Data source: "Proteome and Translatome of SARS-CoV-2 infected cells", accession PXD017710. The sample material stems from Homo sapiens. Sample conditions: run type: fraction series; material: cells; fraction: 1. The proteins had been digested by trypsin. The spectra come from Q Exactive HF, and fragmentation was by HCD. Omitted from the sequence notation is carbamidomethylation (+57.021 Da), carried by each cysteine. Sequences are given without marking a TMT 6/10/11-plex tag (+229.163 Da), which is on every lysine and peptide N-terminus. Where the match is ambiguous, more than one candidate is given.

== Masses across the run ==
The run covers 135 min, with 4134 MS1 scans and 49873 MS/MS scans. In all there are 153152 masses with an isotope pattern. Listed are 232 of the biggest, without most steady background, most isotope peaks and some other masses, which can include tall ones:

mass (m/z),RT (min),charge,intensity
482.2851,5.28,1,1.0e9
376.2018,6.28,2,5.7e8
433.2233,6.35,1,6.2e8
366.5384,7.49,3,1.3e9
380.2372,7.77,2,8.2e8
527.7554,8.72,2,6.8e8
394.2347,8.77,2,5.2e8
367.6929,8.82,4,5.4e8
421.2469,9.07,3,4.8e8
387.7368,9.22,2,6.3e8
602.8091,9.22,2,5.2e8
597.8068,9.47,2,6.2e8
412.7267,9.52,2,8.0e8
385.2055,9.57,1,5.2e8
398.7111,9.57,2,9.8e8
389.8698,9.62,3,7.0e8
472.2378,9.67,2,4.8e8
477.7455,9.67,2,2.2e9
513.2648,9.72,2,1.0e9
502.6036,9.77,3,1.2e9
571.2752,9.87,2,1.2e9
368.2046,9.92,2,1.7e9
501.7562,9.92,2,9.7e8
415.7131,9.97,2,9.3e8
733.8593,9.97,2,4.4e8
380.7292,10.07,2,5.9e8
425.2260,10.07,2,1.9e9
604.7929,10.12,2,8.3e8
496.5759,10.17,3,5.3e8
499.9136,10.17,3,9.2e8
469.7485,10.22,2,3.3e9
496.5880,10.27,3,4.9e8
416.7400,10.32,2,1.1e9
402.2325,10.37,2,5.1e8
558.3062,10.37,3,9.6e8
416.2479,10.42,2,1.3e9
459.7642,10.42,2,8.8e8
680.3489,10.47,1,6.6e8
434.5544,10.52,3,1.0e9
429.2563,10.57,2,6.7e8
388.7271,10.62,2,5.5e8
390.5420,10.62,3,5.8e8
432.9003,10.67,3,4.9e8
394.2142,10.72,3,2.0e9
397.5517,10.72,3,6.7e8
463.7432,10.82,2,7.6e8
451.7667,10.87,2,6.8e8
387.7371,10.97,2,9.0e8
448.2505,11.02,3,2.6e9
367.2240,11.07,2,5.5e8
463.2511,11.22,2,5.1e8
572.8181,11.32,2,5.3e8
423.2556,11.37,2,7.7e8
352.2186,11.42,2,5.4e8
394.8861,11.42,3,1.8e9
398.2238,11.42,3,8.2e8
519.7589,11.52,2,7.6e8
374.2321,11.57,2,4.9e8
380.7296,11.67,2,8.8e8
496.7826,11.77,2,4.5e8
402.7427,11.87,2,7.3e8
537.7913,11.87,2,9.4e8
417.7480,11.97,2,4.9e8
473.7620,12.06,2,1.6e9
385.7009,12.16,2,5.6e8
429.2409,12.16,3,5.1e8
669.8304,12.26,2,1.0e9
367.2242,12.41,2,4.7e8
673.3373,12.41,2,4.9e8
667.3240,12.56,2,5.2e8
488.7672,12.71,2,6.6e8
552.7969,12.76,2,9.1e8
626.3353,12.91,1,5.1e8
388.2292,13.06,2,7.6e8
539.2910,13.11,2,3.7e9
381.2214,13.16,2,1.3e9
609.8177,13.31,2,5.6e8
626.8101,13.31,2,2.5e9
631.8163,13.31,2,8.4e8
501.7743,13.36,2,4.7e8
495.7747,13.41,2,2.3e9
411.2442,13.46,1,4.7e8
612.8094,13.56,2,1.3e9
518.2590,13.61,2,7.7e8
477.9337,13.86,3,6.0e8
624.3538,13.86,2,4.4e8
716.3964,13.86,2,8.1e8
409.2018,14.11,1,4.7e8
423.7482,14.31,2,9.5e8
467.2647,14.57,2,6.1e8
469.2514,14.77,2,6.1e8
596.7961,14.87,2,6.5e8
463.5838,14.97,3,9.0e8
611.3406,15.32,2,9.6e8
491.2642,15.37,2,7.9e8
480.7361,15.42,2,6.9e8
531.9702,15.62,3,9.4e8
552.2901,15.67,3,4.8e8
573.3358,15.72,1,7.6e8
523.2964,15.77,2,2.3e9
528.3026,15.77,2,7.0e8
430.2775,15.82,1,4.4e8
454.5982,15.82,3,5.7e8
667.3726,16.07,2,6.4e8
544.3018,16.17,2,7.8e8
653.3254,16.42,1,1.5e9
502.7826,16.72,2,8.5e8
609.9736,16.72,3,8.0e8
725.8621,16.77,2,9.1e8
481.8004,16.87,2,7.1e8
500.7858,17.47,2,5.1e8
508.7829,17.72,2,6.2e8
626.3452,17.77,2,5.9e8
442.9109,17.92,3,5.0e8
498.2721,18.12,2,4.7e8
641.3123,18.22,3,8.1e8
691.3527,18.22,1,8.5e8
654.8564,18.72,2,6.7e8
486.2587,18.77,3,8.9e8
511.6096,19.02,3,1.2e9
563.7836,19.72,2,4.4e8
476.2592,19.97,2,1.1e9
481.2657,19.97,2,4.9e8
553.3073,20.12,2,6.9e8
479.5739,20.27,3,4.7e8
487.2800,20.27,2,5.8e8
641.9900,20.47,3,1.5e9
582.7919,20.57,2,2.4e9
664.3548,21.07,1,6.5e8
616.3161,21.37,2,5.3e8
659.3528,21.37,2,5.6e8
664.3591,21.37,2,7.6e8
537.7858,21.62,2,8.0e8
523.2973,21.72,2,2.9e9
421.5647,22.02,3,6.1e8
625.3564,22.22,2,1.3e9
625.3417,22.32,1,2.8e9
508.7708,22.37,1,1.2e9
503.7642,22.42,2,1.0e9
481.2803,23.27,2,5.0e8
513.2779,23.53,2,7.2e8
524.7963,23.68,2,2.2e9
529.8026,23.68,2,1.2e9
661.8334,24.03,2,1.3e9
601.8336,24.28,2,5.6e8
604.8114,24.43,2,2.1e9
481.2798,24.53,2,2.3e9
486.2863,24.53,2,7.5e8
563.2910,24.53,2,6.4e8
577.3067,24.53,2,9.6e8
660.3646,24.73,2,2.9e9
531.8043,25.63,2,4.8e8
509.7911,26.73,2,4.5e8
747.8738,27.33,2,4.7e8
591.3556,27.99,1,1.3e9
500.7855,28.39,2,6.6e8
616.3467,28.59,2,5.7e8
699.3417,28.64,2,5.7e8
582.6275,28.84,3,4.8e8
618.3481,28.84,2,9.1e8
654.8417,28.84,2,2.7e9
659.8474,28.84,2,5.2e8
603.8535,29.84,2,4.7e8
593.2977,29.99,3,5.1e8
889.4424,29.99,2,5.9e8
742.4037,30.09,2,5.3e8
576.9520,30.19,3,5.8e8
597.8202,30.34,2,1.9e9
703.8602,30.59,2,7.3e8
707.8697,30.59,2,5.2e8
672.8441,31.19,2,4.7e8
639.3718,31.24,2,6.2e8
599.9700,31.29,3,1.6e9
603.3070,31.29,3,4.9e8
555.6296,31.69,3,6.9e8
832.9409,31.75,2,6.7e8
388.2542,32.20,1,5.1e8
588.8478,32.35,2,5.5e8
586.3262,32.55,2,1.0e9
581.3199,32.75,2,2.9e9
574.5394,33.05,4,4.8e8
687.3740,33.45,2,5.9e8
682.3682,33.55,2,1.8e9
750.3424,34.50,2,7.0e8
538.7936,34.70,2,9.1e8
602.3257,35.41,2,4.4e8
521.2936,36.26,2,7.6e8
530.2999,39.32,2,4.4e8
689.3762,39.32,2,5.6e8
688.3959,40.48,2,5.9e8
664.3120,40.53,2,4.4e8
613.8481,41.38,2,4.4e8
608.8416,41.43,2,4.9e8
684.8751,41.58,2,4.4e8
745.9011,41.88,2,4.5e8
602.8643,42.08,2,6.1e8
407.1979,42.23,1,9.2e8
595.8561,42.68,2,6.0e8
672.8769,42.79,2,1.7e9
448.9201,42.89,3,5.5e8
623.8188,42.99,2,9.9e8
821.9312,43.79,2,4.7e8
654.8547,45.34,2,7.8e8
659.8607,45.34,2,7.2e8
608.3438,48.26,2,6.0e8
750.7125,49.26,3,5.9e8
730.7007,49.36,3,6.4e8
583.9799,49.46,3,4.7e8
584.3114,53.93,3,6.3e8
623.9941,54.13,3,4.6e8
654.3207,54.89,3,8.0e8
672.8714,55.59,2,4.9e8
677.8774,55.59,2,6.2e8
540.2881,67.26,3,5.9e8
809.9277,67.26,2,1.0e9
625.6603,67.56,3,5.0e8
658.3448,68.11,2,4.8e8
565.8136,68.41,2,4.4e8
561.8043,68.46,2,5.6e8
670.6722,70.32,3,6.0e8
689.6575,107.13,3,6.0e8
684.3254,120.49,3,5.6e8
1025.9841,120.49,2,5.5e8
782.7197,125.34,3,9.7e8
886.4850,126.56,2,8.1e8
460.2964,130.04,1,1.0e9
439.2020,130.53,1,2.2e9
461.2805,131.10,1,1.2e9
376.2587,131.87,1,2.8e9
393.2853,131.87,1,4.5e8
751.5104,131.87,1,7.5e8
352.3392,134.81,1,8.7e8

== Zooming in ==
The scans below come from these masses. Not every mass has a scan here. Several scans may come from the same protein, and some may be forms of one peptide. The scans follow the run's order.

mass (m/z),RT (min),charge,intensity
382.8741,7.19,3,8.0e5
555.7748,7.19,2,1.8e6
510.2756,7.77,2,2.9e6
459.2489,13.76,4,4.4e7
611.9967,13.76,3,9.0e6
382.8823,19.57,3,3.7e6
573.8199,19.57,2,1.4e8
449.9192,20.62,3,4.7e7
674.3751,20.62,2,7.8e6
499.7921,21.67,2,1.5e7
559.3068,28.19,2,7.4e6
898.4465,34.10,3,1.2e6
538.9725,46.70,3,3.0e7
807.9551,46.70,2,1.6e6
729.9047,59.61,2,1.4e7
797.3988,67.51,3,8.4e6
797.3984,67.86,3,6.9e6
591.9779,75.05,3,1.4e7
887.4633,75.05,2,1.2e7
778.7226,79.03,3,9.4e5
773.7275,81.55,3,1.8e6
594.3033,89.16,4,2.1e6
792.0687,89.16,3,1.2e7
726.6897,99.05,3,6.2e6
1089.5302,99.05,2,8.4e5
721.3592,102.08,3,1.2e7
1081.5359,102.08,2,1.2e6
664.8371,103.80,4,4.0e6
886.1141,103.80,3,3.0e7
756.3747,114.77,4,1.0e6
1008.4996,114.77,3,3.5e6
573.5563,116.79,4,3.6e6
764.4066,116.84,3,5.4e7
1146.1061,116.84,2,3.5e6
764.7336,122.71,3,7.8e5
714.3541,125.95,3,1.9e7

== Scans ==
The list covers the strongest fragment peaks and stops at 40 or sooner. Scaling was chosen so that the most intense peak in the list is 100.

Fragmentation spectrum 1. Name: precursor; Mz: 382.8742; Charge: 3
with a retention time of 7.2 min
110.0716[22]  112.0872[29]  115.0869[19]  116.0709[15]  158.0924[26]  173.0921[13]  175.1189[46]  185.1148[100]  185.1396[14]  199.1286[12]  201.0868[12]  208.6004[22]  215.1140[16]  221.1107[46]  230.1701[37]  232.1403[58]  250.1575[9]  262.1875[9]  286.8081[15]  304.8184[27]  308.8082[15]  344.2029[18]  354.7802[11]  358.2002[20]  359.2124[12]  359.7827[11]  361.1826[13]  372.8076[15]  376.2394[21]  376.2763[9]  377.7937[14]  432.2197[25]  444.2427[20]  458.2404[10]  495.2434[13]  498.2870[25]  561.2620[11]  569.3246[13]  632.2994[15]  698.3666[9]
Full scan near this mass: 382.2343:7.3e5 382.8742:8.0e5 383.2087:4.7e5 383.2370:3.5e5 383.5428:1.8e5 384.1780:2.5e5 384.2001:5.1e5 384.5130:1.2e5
Marked peaks:
175.1189 → y1 +R
232.1403 → y2 +G
361.1826 → y3 +E
432.2197 → y4 +A
561.2620 → y5 +E
632.2994 → y6 +A
359.2124 → b1 +E
358.2002 → b4(2+) +RAE
458.2404 → b6(2+) +AE
158.0924 → y1-17
215.1140 → y2-17
498.2870 → b2-17
569.3246 → b3-17
698.3666 → b4-17
112.0872 → immonium R-17
230.1701 → intact tag
Leading candidate: ERAEAEGR - 0.99
From: Myosin-14 (MYH14, Q7Z406)

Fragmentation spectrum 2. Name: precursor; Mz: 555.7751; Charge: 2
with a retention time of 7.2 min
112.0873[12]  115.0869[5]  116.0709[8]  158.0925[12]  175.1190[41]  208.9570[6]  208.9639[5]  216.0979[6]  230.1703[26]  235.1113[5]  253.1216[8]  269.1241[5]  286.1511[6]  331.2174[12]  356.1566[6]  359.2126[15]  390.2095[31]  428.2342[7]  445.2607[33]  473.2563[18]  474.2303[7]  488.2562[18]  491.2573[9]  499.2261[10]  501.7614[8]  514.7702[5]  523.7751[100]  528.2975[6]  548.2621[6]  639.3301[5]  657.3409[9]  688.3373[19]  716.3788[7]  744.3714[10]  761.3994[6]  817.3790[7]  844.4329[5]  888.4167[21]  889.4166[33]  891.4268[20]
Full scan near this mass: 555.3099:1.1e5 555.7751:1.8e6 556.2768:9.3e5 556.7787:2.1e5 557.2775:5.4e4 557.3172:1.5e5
Marked peaks:
175.1190 → y1 +R
390.2095 → y3 +SQ
491.2573 → y4 +T
359.2126 → b1 +E
473.2563 → b2 +N
158.0925 → y1-17
286.1511 → y2-17
474.2303 → y4-17
688.3373 → y6-64
657.3409 → b4-64
744.3714 → b5-64
331.2174 → a1
445.2607 → a2
523.7751 → p-64(2+)
112.0873 → immonium R-17
230.1703 → intact tag
Leading candidate: ENM[+15.9949]TSQR - 0.99
From: Golgi SNAP receptor complex member 1 (GOSR1, O95249)

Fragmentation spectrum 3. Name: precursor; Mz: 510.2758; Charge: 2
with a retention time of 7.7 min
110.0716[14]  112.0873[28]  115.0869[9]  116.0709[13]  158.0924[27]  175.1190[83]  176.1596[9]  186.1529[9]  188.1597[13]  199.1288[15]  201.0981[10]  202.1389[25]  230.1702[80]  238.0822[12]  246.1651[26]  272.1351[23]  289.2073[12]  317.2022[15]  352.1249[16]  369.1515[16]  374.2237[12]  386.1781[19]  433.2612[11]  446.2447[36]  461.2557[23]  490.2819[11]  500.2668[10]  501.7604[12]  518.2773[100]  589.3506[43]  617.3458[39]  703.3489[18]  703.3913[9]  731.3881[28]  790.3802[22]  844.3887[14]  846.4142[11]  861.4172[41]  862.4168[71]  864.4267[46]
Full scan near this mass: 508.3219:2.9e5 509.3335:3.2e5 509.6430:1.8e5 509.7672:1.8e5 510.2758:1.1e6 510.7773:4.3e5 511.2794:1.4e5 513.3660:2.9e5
Marked peaks:
175.1190 → y1 +R
703.3489 → y7
317.2022 → b1 +S
374.2237 → b2 +G
461.2557 → b3 +S
518.2773 → b4 +G
617.3458 → b5 +V
731.3881 → b6 +N
158.0924 → y1-17
272.1351 → y2-17
386.1781 → y3-17
500.2668 → b4-18
289.2073 → a1
433.2612 → a3
490.2819 → a4
589.3506 → a5
703.3913 → a6
501.7604 → p-17(2+)
112.0873 → immonium R-17
230.1702 → intact tag
Leading candidate: SGSGVNNR - 0.99
From: Golgi SNAP receptor complex member 1 (GOSR1, O95249)

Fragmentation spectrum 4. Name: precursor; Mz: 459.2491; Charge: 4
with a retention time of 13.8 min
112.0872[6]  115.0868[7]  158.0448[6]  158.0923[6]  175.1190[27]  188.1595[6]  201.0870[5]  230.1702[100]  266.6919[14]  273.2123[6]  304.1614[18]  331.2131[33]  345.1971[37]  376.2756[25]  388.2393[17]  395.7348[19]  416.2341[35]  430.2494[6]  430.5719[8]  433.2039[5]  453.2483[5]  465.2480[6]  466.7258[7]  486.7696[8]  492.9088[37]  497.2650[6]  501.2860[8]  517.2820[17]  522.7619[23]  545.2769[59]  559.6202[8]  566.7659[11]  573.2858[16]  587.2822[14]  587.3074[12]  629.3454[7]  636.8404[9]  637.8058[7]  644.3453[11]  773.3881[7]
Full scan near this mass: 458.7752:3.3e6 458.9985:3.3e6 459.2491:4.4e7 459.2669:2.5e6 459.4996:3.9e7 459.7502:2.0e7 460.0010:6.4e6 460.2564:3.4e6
Marked peaks:
376.2756 → y1 +K
266.6919 → y2(2+) +R
331.2131 → y3(2+) +E
395.7348 → y4(2+) +E
453.2483 → y5(2+) +D
430.5719 → y8(3+) +VER
497.2650 → y10(3+) +AE
345.1971 → b1 +D
416.2341 → b2 +A
545.2769 → b3 +E
644.3453 → b4 +V
773.3881 → b5 +E
465.2480 → b6(2+) +R
522.7619 → b7(2+) +D
587.2822 → b8(2+) +E
587.3074 → y7-17(2+)
636.8404 → y8-17(2+)
388.2393 → a2
517.2820 → a3
201.0870 → int AE
112.0872 → immonium R-17
230.1702 → intact tag
Leading candidate: DAEVERDEERK - 0.99
From: Myosin-14 (MYH14, Q7Z406)

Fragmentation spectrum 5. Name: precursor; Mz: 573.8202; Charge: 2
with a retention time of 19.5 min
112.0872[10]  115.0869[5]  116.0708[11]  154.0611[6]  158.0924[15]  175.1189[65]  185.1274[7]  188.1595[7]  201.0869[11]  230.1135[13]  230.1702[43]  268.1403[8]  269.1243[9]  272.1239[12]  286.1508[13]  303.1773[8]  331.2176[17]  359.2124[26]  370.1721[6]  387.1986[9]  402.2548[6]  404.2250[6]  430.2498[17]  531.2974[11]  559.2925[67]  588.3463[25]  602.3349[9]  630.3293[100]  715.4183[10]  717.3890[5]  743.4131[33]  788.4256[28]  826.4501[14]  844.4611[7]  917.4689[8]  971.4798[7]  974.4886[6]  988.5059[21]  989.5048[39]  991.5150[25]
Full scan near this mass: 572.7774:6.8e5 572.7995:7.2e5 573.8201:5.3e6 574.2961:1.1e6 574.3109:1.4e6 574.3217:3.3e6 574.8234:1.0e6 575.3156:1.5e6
Marked peaks:
175.1189 → y1 +R
303.1773 → y2 +Q
404.2250 → y3 +T
588.3463 → y5 +AL
717.3890 → y6 +E
788.4256 → y7 +A
359.2124 → b1 +E
430.2498 → b2 +A
559.2925 → b3 +E
630.3293 → b4 +A
743.4131 → b5 +L
844.4611 → b6 +T
158.0924 → y1-17
286.1508 → y2-17
387.1986 → y3-17
826.4501 → b6-18
331.2176 → a1
402.2548 → a2
531.2974 → a3
602.3349 → a4
715.4183 → a5
185.1274 → int AL
201.0869 → int AE
230.1135 → int TQ
272.1239 → int AEA
112.0872 → immonium R-17
230.1702 → intact tag
Leading candidate: EAEALTQR - 0.99
From: Myosin-14 (MYH14, Q7Z406)

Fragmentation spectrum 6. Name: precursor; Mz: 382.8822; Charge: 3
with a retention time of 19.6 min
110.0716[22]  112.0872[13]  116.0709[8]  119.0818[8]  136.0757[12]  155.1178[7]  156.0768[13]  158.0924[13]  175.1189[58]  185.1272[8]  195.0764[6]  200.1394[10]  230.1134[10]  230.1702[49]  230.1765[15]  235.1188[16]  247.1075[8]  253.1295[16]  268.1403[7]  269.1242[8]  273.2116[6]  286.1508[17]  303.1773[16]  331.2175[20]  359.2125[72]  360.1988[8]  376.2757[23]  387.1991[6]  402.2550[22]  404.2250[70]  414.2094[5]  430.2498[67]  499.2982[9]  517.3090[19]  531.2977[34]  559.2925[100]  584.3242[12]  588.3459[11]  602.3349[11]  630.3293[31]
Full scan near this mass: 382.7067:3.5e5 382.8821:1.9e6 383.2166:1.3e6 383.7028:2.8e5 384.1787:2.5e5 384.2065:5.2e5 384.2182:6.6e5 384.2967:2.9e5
Same neutral mass as scan 5, at another charge and at about the same time. Recurring here: scan 5's b1, b2, b3, b4, y1, y2, y3 and y5.
Marked peaks:
175.1189 → y1 +R
303.1773 → y2 +Q
404.2250 → y3 +T
517.3090 → y4 +L
588.3459 → y5 +A
359.2125 → b1 +E
430.2498 → b2 +A
559.2925 → b3 +E
630.3293 → b4 +A
158.0924 → y1-17
286.1508 → y2-17
387.1991 → y3-17
499.2982 → y4-18
331.2175 → a1
402.2550 → a2
531.2977 → a3
602.3349 → a4
185.1272 → int AL
230.1134 → int TQ
112.0872 → immonium R-17
230.1702 → intact tag
Leading candidate: EAEALTQR - 0.99
From: Myosin-14 (MYH14, Q7Z406)

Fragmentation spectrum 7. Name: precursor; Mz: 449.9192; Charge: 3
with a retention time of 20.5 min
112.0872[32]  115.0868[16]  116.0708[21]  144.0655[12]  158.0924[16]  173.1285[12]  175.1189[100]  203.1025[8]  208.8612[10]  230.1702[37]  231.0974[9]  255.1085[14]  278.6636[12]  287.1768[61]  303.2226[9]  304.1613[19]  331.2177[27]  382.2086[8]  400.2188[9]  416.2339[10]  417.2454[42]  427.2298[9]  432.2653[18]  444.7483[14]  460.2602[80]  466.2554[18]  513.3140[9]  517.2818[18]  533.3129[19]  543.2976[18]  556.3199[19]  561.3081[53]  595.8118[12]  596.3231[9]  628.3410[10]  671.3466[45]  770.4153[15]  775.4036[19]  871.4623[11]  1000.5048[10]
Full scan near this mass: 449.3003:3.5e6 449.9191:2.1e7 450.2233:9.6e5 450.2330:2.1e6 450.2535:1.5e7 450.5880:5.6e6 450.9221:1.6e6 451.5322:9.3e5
Marked peaks:
175.1189 → y1 +R
304.1613 → y2 +E
417.2454 → y3 +L
287.1768 → y4(2+) +R
444.7483 → y7(2+) +TVD
331.2177 → b1 +T
460.2602 → b2 +E
561.3081 → b3 +T
775.4036 → b5 +VD
466.2554 → b6(2+) +R
158.0924 → y1-17
400.2188 → y3-17
556.3199 → y4-17
278.6636 → y4-17(2+)
671.3466 → y5-17
770.4153 → y6-17
871.4623 → y7-17
1000.5048 → y8-17
543.2976 → b3-18
303.2226 → a1
432.2653 → a2
533.3129 → a3
203.1025 → int ET-28
231.0974 → int ET
112.0872 → immonium R-17
230.1702 → intact tag
Leading candidate: TETVDRLER - 0.99
From: Myosin-14 (MYH14, Q7Z406)

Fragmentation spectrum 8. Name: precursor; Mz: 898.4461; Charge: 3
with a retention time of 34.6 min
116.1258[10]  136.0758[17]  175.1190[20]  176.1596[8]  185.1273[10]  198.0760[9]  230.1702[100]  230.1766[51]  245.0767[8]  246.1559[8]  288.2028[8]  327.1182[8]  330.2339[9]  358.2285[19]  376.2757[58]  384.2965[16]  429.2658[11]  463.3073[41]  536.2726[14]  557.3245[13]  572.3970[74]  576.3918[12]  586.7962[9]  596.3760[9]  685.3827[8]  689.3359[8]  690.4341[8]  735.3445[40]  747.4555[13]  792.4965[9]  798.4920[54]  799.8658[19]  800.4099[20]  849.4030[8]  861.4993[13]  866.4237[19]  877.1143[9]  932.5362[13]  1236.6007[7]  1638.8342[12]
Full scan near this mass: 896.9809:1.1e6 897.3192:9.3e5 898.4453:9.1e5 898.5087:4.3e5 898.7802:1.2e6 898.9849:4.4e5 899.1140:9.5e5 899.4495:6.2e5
Marked peaks:
376.2757 → y1 +K
463.3073 → y2 +S
576.3918 → y3 +L
690.4341 → y4 +N
747.4555 → y5 +G
861.4993 → y6 +N
932.5362 → y7 +A
358.2285 → b1 +Q
429.2658 → b2 +A
557.3245 → b3 +Q
685.3827 → b4 +Q
800.4099 → b5 +D
536.2726 → b7(2+) +RD
330.2339 → a1
877.1143 → p-64(3+)
230.1702 → intact tag
Leading candidate: QAQQDRDEM[+15.9949]ADEVANGNLSK - 0.99
From: Myosin-14 (MYH14, Q7Z406)

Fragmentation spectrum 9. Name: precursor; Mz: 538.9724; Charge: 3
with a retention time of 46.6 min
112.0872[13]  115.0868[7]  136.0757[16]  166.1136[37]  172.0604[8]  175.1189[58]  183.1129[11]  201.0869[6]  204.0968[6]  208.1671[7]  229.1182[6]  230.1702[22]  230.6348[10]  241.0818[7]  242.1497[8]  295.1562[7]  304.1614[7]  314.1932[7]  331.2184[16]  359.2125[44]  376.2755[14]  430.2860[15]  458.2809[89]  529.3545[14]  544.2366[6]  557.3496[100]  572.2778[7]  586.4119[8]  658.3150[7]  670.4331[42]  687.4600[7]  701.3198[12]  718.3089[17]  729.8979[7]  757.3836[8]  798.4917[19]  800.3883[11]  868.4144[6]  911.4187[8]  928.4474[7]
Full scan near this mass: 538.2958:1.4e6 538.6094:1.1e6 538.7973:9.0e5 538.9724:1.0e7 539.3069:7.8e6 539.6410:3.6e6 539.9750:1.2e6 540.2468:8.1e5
Marked peaks:
175.1189 → y1 +R
331.2184 → y2 +R
166.1136 → y2(2+)
230.6348 → y3(2+) +E
295.1562 → y4(2+) +E
359.2125 → b1 +E
458.2809 → b2 +V
557.3496 → b3 +V
670.4331 → b4 +L
798.4917 → b5 +Q
314.1932 → y2-17
572.2778 → y4-17
701.3198 → y5-17
800.3883 → y6-17
928.4474 → y7-17
430.2860 → a2
529.3545 → a3
229.1182 → int VE
242.1497 → int LQ
544.2366 → int EEER
112.0872 → immonium R-17
230.1702 → intact tag
Leading candidate: EVVLQVEEERR - 0.99
From: Myosin-14 (MYH14, Q7Z406)

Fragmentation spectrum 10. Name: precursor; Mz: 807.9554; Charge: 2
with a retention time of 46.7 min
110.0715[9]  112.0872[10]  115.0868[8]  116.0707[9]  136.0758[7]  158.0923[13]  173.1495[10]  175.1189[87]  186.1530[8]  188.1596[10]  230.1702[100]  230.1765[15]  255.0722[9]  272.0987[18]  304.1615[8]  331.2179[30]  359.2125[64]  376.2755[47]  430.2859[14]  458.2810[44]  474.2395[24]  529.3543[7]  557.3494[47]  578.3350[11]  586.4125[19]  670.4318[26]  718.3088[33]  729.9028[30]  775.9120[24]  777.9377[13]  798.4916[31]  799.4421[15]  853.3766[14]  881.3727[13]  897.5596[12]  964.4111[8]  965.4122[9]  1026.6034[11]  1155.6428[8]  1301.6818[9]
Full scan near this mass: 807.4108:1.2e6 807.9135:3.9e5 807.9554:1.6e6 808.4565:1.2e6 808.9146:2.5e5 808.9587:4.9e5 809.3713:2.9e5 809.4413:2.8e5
Same neutral mass as scan 9, at another charge and at about the same time. Recurring here: that scan's b1, b2, b3, b4, b5, y1 and y2.
Marked peaks:
175.1189 → y1 +R
331.2179 → y2 +R
359.2125 → b1 +E
458.2810 → b2 +V
557.3494 → b3 +V
670.4318 → b4 +L
798.4916 → b5 +Q
897.5596 → b6 +V
1026.6034 → b7 +E
1155.6428 → b8 +E
158.0923 → y1-17
430.2859 → a2
529.3543 → a3
799.4421 → p-17(2+)
112.0872 → immonium R-17
230.1702 → intact tag
Leading candidate: EVVLQVEEERR - 0.99
From: Myosin-14 (MYH14, Q7Z406)

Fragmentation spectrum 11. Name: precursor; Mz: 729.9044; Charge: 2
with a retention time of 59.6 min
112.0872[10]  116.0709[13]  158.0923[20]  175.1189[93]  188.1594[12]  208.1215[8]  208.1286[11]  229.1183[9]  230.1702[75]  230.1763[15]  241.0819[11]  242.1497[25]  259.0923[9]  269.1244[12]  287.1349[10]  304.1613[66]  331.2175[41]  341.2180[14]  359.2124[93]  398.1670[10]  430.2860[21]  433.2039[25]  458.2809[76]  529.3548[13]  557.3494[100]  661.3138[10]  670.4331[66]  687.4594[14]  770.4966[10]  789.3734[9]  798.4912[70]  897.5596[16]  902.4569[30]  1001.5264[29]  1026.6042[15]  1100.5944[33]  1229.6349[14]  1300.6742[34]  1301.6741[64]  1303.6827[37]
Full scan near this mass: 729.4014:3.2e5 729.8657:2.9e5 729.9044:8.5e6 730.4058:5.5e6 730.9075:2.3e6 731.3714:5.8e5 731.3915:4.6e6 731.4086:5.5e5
Compared with scan 9, this peptide measures about 156.10 Da lighter. Recurring here: that scan's b1, b2, b3, b4, b5 and y1.
Marked peaks:
175.1189 → y1 +R
304.1613 → y2 +E
433.2039 → y3 +E
661.3138 → y5 +VE
789.3734 → y6 +Q
902.4569 → y7 +L
1001.5264 → y8 +V
1100.5944 → y9 +V
359.2124 → b1 +E
458.2809 → b2 +V
557.3494 → b3 +V
670.4331 → b4 +L
798.4912 → b5 +Q
897.5596 → b6 +V
1026.6042 → b7 +E
158.0923 → y1-17
287.1349 → y2-17
331.2175 → a1
430.2860 → a2
529.3548 → a3
770.4966 → a5
229.1183 → int VE
241.0819 → int EE-18
242.1497 → int LQ
259.0923 → int EE
341.2180 → int VLQ
112.0872 → immonium R-17
230.1702 → intact tag
Leading candidate: EVVLQVEEER - 0.99
From: Myosin-14 (MYH14, Q7Z406)

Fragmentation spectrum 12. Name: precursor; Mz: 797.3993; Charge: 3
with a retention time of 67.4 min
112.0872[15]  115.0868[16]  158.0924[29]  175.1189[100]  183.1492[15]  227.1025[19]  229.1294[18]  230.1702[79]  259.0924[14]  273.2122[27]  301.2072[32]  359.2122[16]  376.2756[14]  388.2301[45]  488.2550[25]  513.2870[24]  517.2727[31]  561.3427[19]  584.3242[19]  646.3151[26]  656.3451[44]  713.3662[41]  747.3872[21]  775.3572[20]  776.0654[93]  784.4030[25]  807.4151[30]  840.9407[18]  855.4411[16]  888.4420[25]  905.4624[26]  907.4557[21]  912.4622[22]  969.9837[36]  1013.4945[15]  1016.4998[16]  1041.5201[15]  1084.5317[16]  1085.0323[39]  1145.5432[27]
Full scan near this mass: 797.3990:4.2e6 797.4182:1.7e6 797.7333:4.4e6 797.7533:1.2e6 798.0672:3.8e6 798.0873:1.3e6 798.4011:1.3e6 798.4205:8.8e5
Marked peaks:
175.1189 → y1 +R
388.2301 → y4 +AAA
517.2727 → y5 +E
646.3151 → y6 +E
775.3572 → y7 +E
888.4420 → y8 +L
1016.4998 → y9 +Q
1145.5432 → y10 +E
807.4151 → y15(2+)
907.4557 → y17(2+) +AE
301.2072 → b1 +A
158.0924 → y1-17
229.1294 → y2-17
513.2870 → b3-64
584.3242 → b4-64
713.3662 → b5-64
784.4030 → b6-64
855.4411 → b7-64
912.4622 → b8-64
273.2122 → a1
776.0654 → p-64(3+)
112.0872 → immonium R-17
230.1702 → intact tag
Leading candidate: AM[+15.9949]EAEAAGLREQLEEEAAAR - 0.99
From: Myosin-14 (MYH14, Q7Z406)

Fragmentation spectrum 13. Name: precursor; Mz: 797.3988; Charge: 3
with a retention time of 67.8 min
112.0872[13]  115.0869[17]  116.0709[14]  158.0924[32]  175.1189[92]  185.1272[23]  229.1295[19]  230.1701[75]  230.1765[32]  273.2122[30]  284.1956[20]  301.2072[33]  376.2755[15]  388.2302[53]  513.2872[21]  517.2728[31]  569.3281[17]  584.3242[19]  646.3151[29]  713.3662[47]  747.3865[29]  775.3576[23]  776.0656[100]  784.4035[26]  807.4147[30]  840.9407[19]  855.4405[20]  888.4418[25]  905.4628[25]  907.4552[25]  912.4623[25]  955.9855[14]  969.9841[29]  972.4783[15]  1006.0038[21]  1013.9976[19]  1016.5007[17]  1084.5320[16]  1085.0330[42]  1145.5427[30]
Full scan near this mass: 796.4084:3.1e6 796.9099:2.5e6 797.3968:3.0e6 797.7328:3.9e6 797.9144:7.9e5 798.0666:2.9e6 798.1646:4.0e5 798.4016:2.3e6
Same precursor as scan 12 and at about the same time. Recurring here: scan 12's y5, y6, y7, y8, y9, y10, y15(2+) and y17(2+).
Marked peaks:
175.1189 → y1 +R
388.2302 → y4 +AAA
517.2728 → y5 +E
646.3151 → y6 +E
775.3576 → y7 +E
888.4418 → y8 +L
1016.5007 → y9 +Q
1145.5427 → y10 +E
807.4147 → y15(2+)
907.4552 → y17(2+) +AE
301.2072 → b1 +A
158.0924 → y1-17
229.1295 → y2-17
513.2872 → b3-64
584.3242 → b4-64
713.3662 → b5-64
784.4035 → b6-64
855.4405 → b7-64
912.4623 → b8-64
273.2122 → a1
776.0656 → p-64(3+)
112.0872 → immonium R-17
230.1701 → intact tag
Leading candidate: AM[+15.9949]EAEAAGLREQLEEEAAAR - 0.99
From: Myosin-14 (MYH14, Q7Z406)

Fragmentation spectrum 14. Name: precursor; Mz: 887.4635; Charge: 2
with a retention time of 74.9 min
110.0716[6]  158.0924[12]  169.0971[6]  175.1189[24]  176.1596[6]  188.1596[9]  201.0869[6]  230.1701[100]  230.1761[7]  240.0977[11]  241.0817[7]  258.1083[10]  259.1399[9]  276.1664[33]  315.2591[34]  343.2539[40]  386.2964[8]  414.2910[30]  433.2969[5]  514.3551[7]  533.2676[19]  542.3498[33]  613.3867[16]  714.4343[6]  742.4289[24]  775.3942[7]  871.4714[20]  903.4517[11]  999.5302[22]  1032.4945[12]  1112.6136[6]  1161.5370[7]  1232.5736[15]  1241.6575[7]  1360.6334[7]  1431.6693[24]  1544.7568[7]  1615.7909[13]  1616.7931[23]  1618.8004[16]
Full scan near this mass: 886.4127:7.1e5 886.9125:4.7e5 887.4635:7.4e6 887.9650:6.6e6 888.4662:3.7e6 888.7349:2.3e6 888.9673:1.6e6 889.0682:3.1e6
Marked peaks:
175.1189 → y1 +R
276.1664 → y2 +T
533.2676 → y4 +QE
775.3942 → y6 +LE
903.4517 → y7 +Q
1032.4945 → y8 +E
1161.5370 → y9 +E
1232.5736 → y10 +A
1360.6334 → y11 +Q
1431.6693 → y12 +A
343.2539 → b1 +L
414.2910 → b2 +A
542.3498 → b3 +Q
613.3867 → b4 +A
742.4289 → b5 +E
871.4714 → b6 +E
999.5302 → b7 +Q
1112.6136 → b8 +L
1241.6575 → b9 +E
158.0924 → y1-17
259.1399 → y2-17
315.2591 → a1
386.2964 → a2
514.3551 → a3
714.4343 → a5
201.0869 → int AE
240.0977 → int EQ-18
258.1083 → int EQ
230.1701 → intact tag
Leading candidate: LAQAEEQLEQETR - 0.99
From: Myosin-14 (MYH14, Q7Z406)

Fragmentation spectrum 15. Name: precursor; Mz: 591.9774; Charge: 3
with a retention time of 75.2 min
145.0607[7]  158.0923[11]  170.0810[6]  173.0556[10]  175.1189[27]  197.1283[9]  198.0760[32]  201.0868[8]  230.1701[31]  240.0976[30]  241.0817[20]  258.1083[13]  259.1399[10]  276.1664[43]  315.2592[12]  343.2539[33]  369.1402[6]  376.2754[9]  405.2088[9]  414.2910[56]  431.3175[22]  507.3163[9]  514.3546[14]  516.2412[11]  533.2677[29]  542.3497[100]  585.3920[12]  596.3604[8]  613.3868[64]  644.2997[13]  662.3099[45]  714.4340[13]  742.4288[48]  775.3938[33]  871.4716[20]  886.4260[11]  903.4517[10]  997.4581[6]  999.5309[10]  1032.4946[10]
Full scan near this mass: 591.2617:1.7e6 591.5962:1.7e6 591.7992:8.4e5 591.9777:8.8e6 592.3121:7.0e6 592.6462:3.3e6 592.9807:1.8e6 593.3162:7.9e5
Same neutral mass as scan 14, at another charge and at about the same time. The peaks in common include that scan's b6, b7, y1, y2, y4, y6, y7 and y8.
Marked peaks:
175.1189 → y1 +R
276.1664 → y2 +T
405.2088 → y3 +E
533.2677 → y4 +Q
662.3099 → y5 +E
775.3938 → y6 +L
903.4517 → y7 +Q
1032.4946 → y8 +E
343.2539 → b1 +L
414.2910 → b2 +A
542.3497 → b3 +Q
613.3868 → b4 +A
742.4288 → b5 +E
871.4716 → b6 +E
999.5309 → b7 +Q
158.0923 → y1-17
259.1399 → y2-17
516.2412 → y4-17
644.2997 → y5-18
886.4260 → y7-17
596.3604 → b4-17
315.2592 → a1
514.3546 → a3
585.3920 → a4
714.4340 → a5
201.0868 → int AE
240.0976 → int EQ-18
258.1083 → int EQ
230.1701 → intact tag
Leading candidate: LAQAEEQLEQETR - 0.99
From: Myosin-14 (MYH14, Q7Z406)

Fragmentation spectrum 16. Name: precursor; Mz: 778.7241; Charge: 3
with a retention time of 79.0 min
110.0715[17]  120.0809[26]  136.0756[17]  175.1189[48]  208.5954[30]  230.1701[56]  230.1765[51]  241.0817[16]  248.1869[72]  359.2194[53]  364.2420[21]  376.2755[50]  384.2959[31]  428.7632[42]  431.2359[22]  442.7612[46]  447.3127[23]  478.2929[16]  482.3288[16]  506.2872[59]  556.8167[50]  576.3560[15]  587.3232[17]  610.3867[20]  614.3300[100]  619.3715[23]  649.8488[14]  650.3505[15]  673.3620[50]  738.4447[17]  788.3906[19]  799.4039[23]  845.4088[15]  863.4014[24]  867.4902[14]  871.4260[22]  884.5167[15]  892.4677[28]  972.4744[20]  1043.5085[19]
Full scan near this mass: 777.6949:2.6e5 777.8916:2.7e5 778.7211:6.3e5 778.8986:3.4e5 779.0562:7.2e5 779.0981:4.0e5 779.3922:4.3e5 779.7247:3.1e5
Marked peaks:
175.1189 → y1 +R
431.2359 → y3 +QQ
673.3620 → y5 +LE
788.3906 → y6 +D
884.5167 → b5
442.7612 → b5(2+)
556.8167 → b7(2+) +LD
614.3300 → b8(2+) +D
649.8488 → b9(2+) +A
871.4260 → y7-64
972.4744 → y8-64
1043.5085 → y9-64
482.3288 → b2-17
610.3867 → b3-17
738.4447 → b4-17
867.4902 → b5-17
230.1701 → intact tag
650.3505 → b9(2+) isotope
Leading candidate: RLQQELDDATM[+15.9949]DLEQQR - 0.99
From: Myosin-14 (MYH14, Q7Z406)

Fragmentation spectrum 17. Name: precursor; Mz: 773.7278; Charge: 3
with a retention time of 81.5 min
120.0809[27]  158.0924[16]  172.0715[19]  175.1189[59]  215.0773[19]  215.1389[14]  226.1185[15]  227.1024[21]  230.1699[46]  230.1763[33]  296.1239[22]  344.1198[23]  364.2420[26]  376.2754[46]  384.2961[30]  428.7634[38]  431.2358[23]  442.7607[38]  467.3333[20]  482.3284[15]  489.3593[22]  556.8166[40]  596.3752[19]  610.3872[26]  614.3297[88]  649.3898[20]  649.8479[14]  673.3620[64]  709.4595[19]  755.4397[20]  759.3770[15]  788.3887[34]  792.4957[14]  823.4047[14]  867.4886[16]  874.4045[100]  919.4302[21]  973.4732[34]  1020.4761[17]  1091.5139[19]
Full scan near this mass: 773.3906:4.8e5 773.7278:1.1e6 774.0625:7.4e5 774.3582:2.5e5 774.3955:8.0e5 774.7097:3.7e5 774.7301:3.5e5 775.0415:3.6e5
Marked peaks:
175.1189 → y1 +R
431.2358 → y3 +QQ
673.3620 → y5 +LE
788.3887 → y6 +D
919.4302 → y7 +M
1020.4761 → y8 +T
1091.5139 → y9 +A
442.7607 → b5(2+)
556.8166 → b7(2+) +LD
614.3297 → b8(2+) +D
649.8479 → b9(2+) +A
823.4047 → b12(2+) +TMD
158.0924 → y1-17
482.3284 → b2-17
610.3872 → b3-17
867.4886 → b5-17
230.1699 → intact tag
Leading candidate: RLQQELDDATMDLEQQR as its M+1 isotope - 0.99
From: Myosin-14 (MYH14, Q7Z406)

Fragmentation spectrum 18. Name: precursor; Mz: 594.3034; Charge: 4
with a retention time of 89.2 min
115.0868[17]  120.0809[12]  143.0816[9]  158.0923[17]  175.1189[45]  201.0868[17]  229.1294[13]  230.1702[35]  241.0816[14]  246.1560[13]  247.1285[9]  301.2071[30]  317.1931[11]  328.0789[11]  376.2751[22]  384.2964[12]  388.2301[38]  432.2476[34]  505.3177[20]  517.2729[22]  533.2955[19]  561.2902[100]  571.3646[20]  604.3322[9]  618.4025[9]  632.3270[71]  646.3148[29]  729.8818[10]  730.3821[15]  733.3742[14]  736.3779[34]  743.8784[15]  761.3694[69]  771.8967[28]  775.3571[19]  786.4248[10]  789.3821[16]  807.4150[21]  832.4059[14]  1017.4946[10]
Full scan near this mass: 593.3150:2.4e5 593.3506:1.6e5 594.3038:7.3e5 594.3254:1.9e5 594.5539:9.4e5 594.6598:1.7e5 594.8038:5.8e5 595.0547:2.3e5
Against scan 13, this peptide measures about 15.99 Da lighter. Recurring here: that scan's b1, y1, y4, y5, y6, y7 and y15(2+).
Marked peaks:
175.1189 → y1 +R
246.1560 → y2 +A
317.1931 → y3 +A
388.2301 → y4 +A
517.2729 → y5 +E
646.3148 → y6 +E
775.3571 → y7 +E
736.3779 → y13(2+)
771.8967 → y14(2+) +A
807.4150 → y15(2+) +A
301.2071 → b1 +A
432.2476 → b2 +M
561.2902 → b3 +E
632.3270 → b4 +A
761.3694 → b5 +E
832.4059 → b6 +A
743.8784 → b12(2+)
158.0923 → y1-17
229.1294 → y2-17
533.2955 → a3
604.3322 → a4
733.3742 → a5
115.0868 → int AA-28
143.0816 → int AA
201.0868 → int EA
230.1702 → intact tag
Leading candidate: AMEAEAAGLREQLEEEAAAR - 0.99
From: Myosin-14 (MYH14, Q7Z406)

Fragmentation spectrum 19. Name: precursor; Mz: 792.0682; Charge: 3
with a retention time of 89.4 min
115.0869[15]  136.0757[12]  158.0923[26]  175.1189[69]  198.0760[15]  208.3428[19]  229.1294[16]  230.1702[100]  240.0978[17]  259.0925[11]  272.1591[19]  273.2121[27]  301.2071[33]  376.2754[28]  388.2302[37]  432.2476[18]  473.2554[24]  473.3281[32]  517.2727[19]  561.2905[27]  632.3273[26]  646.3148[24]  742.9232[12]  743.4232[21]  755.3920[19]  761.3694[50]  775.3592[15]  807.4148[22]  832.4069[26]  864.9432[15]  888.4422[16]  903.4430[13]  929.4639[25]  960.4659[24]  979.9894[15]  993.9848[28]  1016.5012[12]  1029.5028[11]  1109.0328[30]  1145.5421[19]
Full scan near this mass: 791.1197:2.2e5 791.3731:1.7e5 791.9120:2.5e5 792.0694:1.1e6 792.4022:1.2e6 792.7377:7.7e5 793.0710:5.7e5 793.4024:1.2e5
The same neutral mass as scan 18, at another charge and at about the same time. Recurring here: scan 18's b5, b6, y1, y4, y5, y6, y7 and y15(2+).
Marked peaks:
175.1189 → y1 +R
388.2302 → y4 +AAA
517.2727 → y5 +E
646.3148 → y6 +E
775.3592 → y7 +E
888.4422 → y8 +L
1016.5012 → y9 +Q
1145.5421 → y10 +E
807.4148 → y15(2+)
301.2071 → b1 +A
432.2476 → b2 +M
561.2905 → b3 +E
632.3273 → b4 +A
761.3694 → b5 +E
832.4069 → b6 +A
903.4430 → b7 +A
960.4659 → b8 +G
864.9432 → b14(2+)
929.4639 → b15(2+) +E
993.9848 → b16(2+) +E
1029.5028 → b17(2+) +A
158.0923 → y1-17
229.1294 → y2-17
273.2121 → a1
259.0925 → int EE
230.1702 → intact tag
Leading candidate: AMEAEAAGLREQLEEEAAAR - 0.99
From: Myosin-14 (MYH14, Q7Z406)

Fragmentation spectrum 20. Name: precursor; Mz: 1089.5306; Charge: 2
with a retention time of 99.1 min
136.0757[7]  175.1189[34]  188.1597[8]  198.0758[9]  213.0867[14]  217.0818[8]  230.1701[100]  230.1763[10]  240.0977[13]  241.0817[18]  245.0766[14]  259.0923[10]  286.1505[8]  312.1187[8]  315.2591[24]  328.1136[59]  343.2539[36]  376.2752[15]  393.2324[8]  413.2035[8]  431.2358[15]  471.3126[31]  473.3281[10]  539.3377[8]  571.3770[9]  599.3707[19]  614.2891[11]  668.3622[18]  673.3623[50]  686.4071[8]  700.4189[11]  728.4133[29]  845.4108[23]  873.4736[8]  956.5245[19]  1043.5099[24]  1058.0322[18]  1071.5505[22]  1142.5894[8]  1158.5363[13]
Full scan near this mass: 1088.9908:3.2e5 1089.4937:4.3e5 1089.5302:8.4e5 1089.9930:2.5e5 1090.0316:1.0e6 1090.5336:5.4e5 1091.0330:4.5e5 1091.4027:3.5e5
Relative to scan 16, this peptide measures about 156.10 Da lighter. Recurring here: scan 16's y1, y3 and y5. Shifted by that mass: scan 16's b5 to 728.4133 (b4 here).
Marked peaks:
175.1189 → y1 +R
431.2358 → y3 +QQ
673.3623 → y5 +LE
343.2539 → b1 +L
471.3126 → b2 +Q
599.3707 → b3 +Q
728.4133 → b4 +E
956.5245 → b6 +LD
1071.5505 → b7 +D
1142.5894 → b8 +A
286.1505 → y2-17
1043.5099 → y9-64
1158.5363 → y10-64
315.2591 → a1
571.3770 → a3
700.4189 → a4
230.1701 → intact tag
Leading candidate: LQQELDDATM[+15.9949]DLEQQR - 0.99
From: Myosin-14 (MYH14, Q7Z406)

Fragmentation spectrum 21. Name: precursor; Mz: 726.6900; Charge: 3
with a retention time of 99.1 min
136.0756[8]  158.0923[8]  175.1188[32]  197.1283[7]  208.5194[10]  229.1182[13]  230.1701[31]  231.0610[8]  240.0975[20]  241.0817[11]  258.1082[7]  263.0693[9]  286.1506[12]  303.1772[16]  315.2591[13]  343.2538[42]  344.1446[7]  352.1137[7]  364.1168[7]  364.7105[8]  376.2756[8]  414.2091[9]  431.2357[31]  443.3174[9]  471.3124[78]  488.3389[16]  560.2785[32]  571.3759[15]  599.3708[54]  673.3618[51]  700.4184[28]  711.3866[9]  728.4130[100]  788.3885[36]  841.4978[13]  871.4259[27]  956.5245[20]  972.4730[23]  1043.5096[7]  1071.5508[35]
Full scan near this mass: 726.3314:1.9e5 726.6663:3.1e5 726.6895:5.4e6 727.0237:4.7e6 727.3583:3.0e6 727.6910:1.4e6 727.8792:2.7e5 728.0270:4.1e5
The same neutral mass as scan 20, in a different charge state and at about the same time. Shared peaks include scan 20's b2, b3, b4, b6, b7, y1, y3 and y5.
Marked peaks:
175.1188 → y1 +R
303.1772 → y2 +Q
431.2357 → y3 +Q
560.2785 → y4 +E
673.3618 → y5 +L
788.3885 → y6 +D
343.2538 → b1 +L
471.3124 → b2 +Q
599.3708 → b3 +Q
728.4130 → b4 +E
841.4978 → b5 +L
956.5245 → b6 +D
1071.5508 → b7 +D
158.0923 → y1-17
286.1506 → y2-17
414.2091 → y3-17
871.4259 → y7-64
972.4730 → y8-64
1043.5096 → y9-64
711.3866 → b4-17
315.2591 → a1
443.3174 → a2
571.3759 → a3
700.4184 → a4
229.1182 → int LD
231.0610 → int DD
240.0975 → int QE-18
258.1082 → int QE
263.0693 → int M[+15.9949]D
344.1446 → int LDD
364.1168 → int TM[+15.9949]D
230.1701 → intact tag
Leading candidate: LQQELDDATM[+15.9949]DLEQQR - 0.99
From: Myosin-14 (MYH14, Q7Z406)

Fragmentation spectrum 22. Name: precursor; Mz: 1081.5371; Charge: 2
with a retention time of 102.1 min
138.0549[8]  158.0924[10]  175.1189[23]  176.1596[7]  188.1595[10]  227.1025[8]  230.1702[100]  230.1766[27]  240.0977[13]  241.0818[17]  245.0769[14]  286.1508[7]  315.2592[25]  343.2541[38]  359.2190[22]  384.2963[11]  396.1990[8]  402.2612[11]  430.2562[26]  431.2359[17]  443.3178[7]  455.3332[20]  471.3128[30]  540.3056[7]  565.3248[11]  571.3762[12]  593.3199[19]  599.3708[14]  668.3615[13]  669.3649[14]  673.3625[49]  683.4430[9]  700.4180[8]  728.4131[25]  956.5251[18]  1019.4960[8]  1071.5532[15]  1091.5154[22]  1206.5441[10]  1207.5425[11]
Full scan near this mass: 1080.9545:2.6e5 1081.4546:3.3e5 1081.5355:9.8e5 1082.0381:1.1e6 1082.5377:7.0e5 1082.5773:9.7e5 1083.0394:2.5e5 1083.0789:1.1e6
Relative to scan 20, this peptide measures about 15.99 Da lighter. Shared peaks include that scan's b2, b3, b4, b6, b7, y1, y3 and y5.
Marked peaks:
175.1189 → y1 +R
431.2359 → y3 +QQ
673.3625 → y5 +LE
1091.5154 → y9
1206.5441 → y10 +D
343.2541 → b1 +L
471.3128 → b2 +Q
599.3708 → b3 +Q
728.4131 → b4 +E
956.5251 → b6 +LD
1071.5532 → b7 +D
158.0924 → y1-17
286.1508 → y2-17
315.2592 → a1
443.3178 → a2
571.3762 → a3
700.4180 → a4
230.1702 → intact tag
1207.5425 → y10 isotope
Leading candidate: LQQELDDATMDLEQQR - 0.99
From: Myosin-14 (MYH14, Q7Z406)

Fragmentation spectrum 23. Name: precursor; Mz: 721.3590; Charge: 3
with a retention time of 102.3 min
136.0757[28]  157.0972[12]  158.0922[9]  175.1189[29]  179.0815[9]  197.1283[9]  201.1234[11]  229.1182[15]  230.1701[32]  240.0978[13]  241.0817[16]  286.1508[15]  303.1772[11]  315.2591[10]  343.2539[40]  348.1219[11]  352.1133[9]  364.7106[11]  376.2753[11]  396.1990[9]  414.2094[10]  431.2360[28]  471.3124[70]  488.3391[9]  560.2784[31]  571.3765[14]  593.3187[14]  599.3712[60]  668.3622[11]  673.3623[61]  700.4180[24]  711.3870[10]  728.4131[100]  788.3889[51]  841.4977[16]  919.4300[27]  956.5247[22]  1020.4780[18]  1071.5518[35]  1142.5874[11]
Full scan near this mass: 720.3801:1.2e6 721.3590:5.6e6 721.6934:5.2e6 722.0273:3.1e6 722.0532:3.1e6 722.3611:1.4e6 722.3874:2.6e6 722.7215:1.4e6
The same neutral mass as scan 22, in a different charge state and at about the same time. The peaks in common include that scan's b2, b3, b4, b6, b7, y1, y3 and y5.
Marked peaks:
175.1189 → y1 +R
303.1772 → y2 +Q
431.2360 → y3 +Q
560.2784 → y4 +E
673.3623 → y5 +L
788.3889 → y6 +D
919.4300 → y7 +M
1020.4780 → y8 +T
343.2539 → b1 +L
471.3124 → b2 +Q
599.3712 → b3 +Q
728.4131 → b4 +E
841.4977 → b5 +L
956.5247 → b6 +D
1071.5518 → b7 +D
1142.5874 → b8 +A
158.0922 → y1-17
286.1508 → y2-17
414.2094 → y3-17
711.3870 → b4-17
315.2591 → a1
571.3765 → a3
700.4180 → a4
201.1234 → int LD-28
229.1182 → int LD
348.1219 → int TMD
230.1701 → intact tag
Leading candidate: LQQELDDATMDLEQQR - 0.99
From: Myosin-14 (MYH14, Q7Z406)

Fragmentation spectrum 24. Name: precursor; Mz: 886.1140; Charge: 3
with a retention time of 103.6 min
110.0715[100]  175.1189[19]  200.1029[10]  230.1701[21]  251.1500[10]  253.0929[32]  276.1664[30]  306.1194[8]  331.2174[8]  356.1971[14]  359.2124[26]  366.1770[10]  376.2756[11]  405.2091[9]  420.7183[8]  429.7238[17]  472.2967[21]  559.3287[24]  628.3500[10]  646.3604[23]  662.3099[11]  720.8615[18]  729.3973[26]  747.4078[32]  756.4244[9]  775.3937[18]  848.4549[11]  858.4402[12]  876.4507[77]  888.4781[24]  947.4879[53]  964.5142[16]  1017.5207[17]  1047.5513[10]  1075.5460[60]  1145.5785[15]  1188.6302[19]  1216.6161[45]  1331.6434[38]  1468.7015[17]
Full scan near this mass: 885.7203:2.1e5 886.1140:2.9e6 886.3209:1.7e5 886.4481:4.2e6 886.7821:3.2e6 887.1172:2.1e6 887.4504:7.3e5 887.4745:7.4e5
Marked peaks:
175.1189 → y1 +R
276.1664 → y2 +T
405.2091 → y3 +E
662.3099 → y5 +QE
775.3937 → y6 +L
888.4781 → y7 +L
1017.5207 → y8 +E
1145.5785 → y9 +Q
1216.6161 → y10 +A
1331.6434 → y11 +D
1468.7015 → y12 +H
359.2124 → b1 +E
472.2967 → b2 +L
559.3287 → b3 +S
646.3604 → b4 +S
747.4078 → b5 +T
876.4507 → b6 +E
947.4879 → b7 +A
1075.5460 → b8 +Q
1188.6302 → b9 +L
720.8615 → b11(2+) +HD
628.3500 → b4-18
729.3973 → b5-18
858.4402 → b6-18
331.2174 → a1
848.4549 → a6
1047.5513 → a8
200.1029 → int AQ
251.1500 → int LH
253.0929 → int HD
366.1770 → int LHD
110.0715 → immonium H
230.1701 → intact tag
Leading candidate: ELSSTEAQLHDAQELLQEETR - 0.99
From: Myosin-14 (MYH14, Q7Z406)

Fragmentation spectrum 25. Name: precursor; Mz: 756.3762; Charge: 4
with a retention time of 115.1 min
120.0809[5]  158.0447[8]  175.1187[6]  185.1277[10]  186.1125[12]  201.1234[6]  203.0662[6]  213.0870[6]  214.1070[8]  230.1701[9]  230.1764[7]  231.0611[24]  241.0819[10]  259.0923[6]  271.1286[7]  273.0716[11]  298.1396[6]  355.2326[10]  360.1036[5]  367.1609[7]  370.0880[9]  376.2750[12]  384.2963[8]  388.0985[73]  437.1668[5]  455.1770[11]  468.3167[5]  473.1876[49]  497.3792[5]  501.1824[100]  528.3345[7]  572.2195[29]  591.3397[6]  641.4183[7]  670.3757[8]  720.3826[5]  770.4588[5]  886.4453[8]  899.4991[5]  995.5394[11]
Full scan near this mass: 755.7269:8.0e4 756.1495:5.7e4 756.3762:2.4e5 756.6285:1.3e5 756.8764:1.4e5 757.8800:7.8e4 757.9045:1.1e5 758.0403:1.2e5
Marked peaks:
175.1187 → y1 +R
528.3345 → b3 +LGQ
641.4183 → b4 +L
770.4588 → b5 +E
899.4991 → b6 +E
230.1701 → intact tag
Leading candidate: LGQLEEELEEEQSNSELLNDRYR - 0.60
From: Myosin-14 (MYH14, Q7Z406), if the peptide is right

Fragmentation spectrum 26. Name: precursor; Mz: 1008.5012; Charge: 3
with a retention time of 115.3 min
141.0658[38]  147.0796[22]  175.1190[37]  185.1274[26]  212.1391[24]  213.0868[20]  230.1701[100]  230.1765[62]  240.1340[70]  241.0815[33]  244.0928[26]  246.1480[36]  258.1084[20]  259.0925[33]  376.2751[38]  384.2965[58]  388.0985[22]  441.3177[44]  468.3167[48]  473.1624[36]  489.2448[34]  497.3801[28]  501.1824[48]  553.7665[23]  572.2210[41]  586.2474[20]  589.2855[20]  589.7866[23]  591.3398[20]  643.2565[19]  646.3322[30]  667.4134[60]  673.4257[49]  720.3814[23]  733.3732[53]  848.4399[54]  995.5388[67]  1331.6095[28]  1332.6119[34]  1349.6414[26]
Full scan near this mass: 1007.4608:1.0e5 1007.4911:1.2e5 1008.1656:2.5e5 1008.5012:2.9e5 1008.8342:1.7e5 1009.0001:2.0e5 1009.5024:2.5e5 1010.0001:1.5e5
Marked peaks:
175.1190 → y1 +R
1349.6414 → y11-17
1331.6095 → y22-18(2+)
230.1701 → intact tag
Leading candidate: LGQLEEELEEEQSNSELLNDRYR as its M+1 isotope - 0.60
From: Myosin-14 (MYH14, Q7Z406), if the peptide is right

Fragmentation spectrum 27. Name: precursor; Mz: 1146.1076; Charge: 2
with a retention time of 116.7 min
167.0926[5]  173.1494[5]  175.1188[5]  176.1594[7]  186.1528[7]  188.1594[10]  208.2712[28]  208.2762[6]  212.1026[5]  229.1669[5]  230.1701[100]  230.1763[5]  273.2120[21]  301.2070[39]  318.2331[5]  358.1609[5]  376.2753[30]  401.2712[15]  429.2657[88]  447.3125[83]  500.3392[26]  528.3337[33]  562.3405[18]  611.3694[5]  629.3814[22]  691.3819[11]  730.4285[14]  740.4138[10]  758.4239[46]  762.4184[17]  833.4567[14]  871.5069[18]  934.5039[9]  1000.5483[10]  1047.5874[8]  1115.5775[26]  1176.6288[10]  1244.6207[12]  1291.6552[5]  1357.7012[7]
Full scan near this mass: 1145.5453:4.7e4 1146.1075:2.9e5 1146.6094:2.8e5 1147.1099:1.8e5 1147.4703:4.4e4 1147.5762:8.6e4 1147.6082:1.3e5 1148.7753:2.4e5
Marked peaks:
376.2753 → y1 +K
447.3125 → y2 +A
562.3405 → y3 +D
691.3819 → y4 +E
762.4184 → y5 +A
833.4567 → y6 +A
934.5039 → y7 +T
1047.5874 → y8 +L
1176.6288 → y9 +E
1291.6552 → y10 +D
301.2070 → b1 +A
429.2657 → b2 +Q
528.3337 → b3 +V
629.3814 → b4 +T
758.4239 → b5 +E
871.5069 → b6 +L
1000.5483 → b7 +E
1115.5775 → b8 +D
1244.6207 → b9 +E
1357.7012 → b10 +L
611.3694 → b4-18
740.4138 → b5-18
273.2120 → a1
401.2712 → a2
500.3392 → a3
730.4285 → a5
358.1609 → int LED
230.1701 → intact tag
Leading candidate: AQVTELEDELTAAEDAK - 0.99
From: Myosin-14 (MYH14, Q7Z406)

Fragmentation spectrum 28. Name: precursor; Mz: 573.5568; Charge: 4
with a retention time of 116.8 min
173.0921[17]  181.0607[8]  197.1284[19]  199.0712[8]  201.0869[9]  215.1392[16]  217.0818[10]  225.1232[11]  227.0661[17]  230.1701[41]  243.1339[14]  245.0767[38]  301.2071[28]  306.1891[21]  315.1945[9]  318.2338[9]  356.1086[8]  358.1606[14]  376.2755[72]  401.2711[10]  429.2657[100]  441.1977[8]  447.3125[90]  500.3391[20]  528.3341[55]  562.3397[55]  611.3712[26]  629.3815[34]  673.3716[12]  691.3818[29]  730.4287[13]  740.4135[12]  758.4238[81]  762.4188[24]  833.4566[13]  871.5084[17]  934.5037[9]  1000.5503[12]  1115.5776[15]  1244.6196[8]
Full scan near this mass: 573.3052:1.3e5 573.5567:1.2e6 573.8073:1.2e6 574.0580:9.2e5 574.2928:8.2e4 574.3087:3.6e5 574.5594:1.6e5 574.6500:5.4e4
Same neutral mass as scan 27, at another charge and at about the same time. The peaks in common include scan 27's b9, y1, y2, y3, y4, y5, y6 and y7.
Marked peaks:
376.2755 → y1 +K
447.3125 → y2 +A
562.3397 → y3 +D
691.3818 → y4 +E
762.4188 → y5 +A
833.4566 → y6 +A
934.5037 → y7 +T
301.2071 → b1 +A
429.2657 → b2 +Q
528.3341 → b3 +V
629.3815 → b4 +T
758.4238 → b5 +E
871.5084 → b6 +L
1000.5503 → b7 +E
1115.5776 → b8 +D
1244.6196 → b9 +E
673.3716 → y4-18
611.3712 → b4-18
740.4135 → b5-18
401.2711 → a2
500.3391 → a3
730.4287 → a5
173.0921 → int TA
197.1284 → int LT-18
201.0869 → int AE
215.1392 → int LT
217.0818 → int ED-28
225.1232 → int EL-18
227.0661 → int ED-18
243.1339 → int EL
245.0767 → int ED
358.1606 → int LED
230.1701 → intact tag
Leading candidate: AQVTELEDELTAAEDAK - 0.99
From: Myosin-14 (MYH14, Q7Z406)

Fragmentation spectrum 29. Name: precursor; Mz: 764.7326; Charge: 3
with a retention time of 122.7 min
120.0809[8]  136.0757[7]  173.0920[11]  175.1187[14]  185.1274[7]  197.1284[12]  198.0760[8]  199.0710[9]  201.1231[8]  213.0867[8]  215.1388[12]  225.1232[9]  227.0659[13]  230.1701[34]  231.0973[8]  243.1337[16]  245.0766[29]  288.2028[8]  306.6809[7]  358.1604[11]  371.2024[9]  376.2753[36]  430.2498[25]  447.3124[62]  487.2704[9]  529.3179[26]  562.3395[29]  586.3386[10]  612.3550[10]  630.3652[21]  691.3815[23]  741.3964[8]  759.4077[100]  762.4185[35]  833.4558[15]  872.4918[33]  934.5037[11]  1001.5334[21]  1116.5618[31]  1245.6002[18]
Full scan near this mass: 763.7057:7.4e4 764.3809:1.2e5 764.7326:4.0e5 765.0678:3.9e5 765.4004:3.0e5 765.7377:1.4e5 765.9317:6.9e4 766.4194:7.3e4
Compared with scan 27, this peptide measures about 0.98 Da heavier. Recurring here: scan 27's y1, y2, y3, y4, y5, y6 and y7. Shifted by that mass: that scan's b2 to 430.2498, b3 to 529.3179, b4 to 630.3652, b5 to 759.4077, b6 to 872.4918.
Marked peaks:
376.2753 → y1 +K
447.3124 → y2 +A
562.3395 → y3 +D
691.3815 → y4 +E
762.4185 → y5 +A
833.4558 → y6 +A
934.5037 → y7 +T
430.2498 → b2 +AQ[+0.9840]
529.3179 → b3 +V
630.3652 → b4 +T
759.4077 → b5 +E
872.4918 → b6 +L
1001.5334 → b7 +E
1116.5618 → b8 +D
1245.6002 → b9 +E
612.3550 → b4-18
741.3964 → b5-18
173.0920 → int TA
197.1284 → int LT-18
201.1231 → int VT
213.0867 → int TE-18
215.1388 → int LT
225.1232 → int EL-18
227.0659 → int ED-18
231.0973 → int TE
243.1337 → int EL
245.0766 → int ED
358.1604 → int LED
230.1701 → intact tag
Leading candidate: AQ[+0.9840]VTELEDELTAAEDAK - 0.98
From: Myosin-14 (MYH14, Q7Z406)

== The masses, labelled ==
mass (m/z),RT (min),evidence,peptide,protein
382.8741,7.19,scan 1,ERAEAEGR,MYH14
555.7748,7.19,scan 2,ENM[+15.9949]TSQR,GOSR1
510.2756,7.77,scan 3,SGSGVNNR,GOSR1
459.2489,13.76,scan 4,DAEVERDEERK,MYH14
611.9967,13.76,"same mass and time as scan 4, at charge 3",DAEVERDEERK,MYH14
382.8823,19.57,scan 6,EAEALTQR,MYH14
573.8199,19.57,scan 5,EAEALTQR,MYH14
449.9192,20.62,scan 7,TETVDRLER,MYH14
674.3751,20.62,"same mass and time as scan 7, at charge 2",TETVDRLER,MYH14
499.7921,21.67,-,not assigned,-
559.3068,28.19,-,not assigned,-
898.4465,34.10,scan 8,QAQQDRDEM[+15.9949]ADEVANGNLSK,MYH14
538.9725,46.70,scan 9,EVVLQVEEERR,MYH14
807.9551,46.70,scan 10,EVVLQVEEERR,MYH14
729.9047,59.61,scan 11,EVVLQVEEER,MYH14
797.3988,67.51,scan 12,AM[+15.9949]EAEAAGLREQLEEEAAAR,MYH14
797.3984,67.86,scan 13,AM[+15.9949]EAEAAGLREQLEEEAAAR,MYH14
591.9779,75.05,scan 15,LAQAEEQLEQETR,MYH14
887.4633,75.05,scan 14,LAQAEEQLEQETR,MYH14
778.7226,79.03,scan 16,RLQQELDDATM[+15.9949]DLEQQR,MYH14
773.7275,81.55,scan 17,RLQQELDDATMDLEQQR as its M+1 isotope,MYH14
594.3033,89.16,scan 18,AMEAEAAGLREQLEEEAAAR,MYH14
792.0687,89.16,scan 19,AMEAEAAGLREQLEEEAAAR,MYH14
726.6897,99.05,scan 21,LQQELDDATM[+15.9949]DLEQQR,MYH14
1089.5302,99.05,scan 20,LQQELDDATM[+15.9949]DLEQQR,MYH14
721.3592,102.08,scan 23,LQQELDDATMDLEQQR,MYH14
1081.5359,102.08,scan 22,LQQELDDATMDLEQQR,MYH14
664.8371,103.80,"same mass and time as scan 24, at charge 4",ELSSTEAQLHDAQELLQEETR,MYH14
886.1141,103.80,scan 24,ELSSTEAQLHDAQELLQEETR,MYH14
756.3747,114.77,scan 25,LGQLEEELEEEQSNSELLNDRYR (uncertain),"MYH14, if the peptide is right"
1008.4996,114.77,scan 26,LGQLEEELEEEQSNSELLNDRYR as its M+1 isotope (uncertain),"MYH14, if the peptide is right"
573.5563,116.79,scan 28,AQVTELEDELTAAEDAK,MYH14
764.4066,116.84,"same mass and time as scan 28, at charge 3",AQVTELEDELTAAEDAK,MYH14
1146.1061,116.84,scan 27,AQVTELEDELTAAEDAK,MYH14
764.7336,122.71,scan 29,AQ[+0.9840]VTELEDELTAAEDAK,MYH14
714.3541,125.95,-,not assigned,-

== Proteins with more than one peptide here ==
- Scans 1, 4, 5, 6, 7, 8, 9, 10, 11, 12, 13, 14, 15, 16, 17, 18, 19, 20, 21, 22, 23, 24, 27, 28 and 29: 13 peptides of Myosin-14 (MYH14, Q7Z406). These scans cover residues 1326-1346, 1357-1376, 1417-1424, 1429-1437, 1441-1457, 1489-1496, 1563-1579, 1617-1627, 1722-1741, 1840-1852 and 1870-1880 of its 1995 residues. Scans 25 and 26 may belong here too.
- Scans 2 and 3: 2 peptides of Golgi SNAP receptor complex member 1 (GOSR1, O95249). These scans cover residues 151-158 and 189-195 of its 250 residues.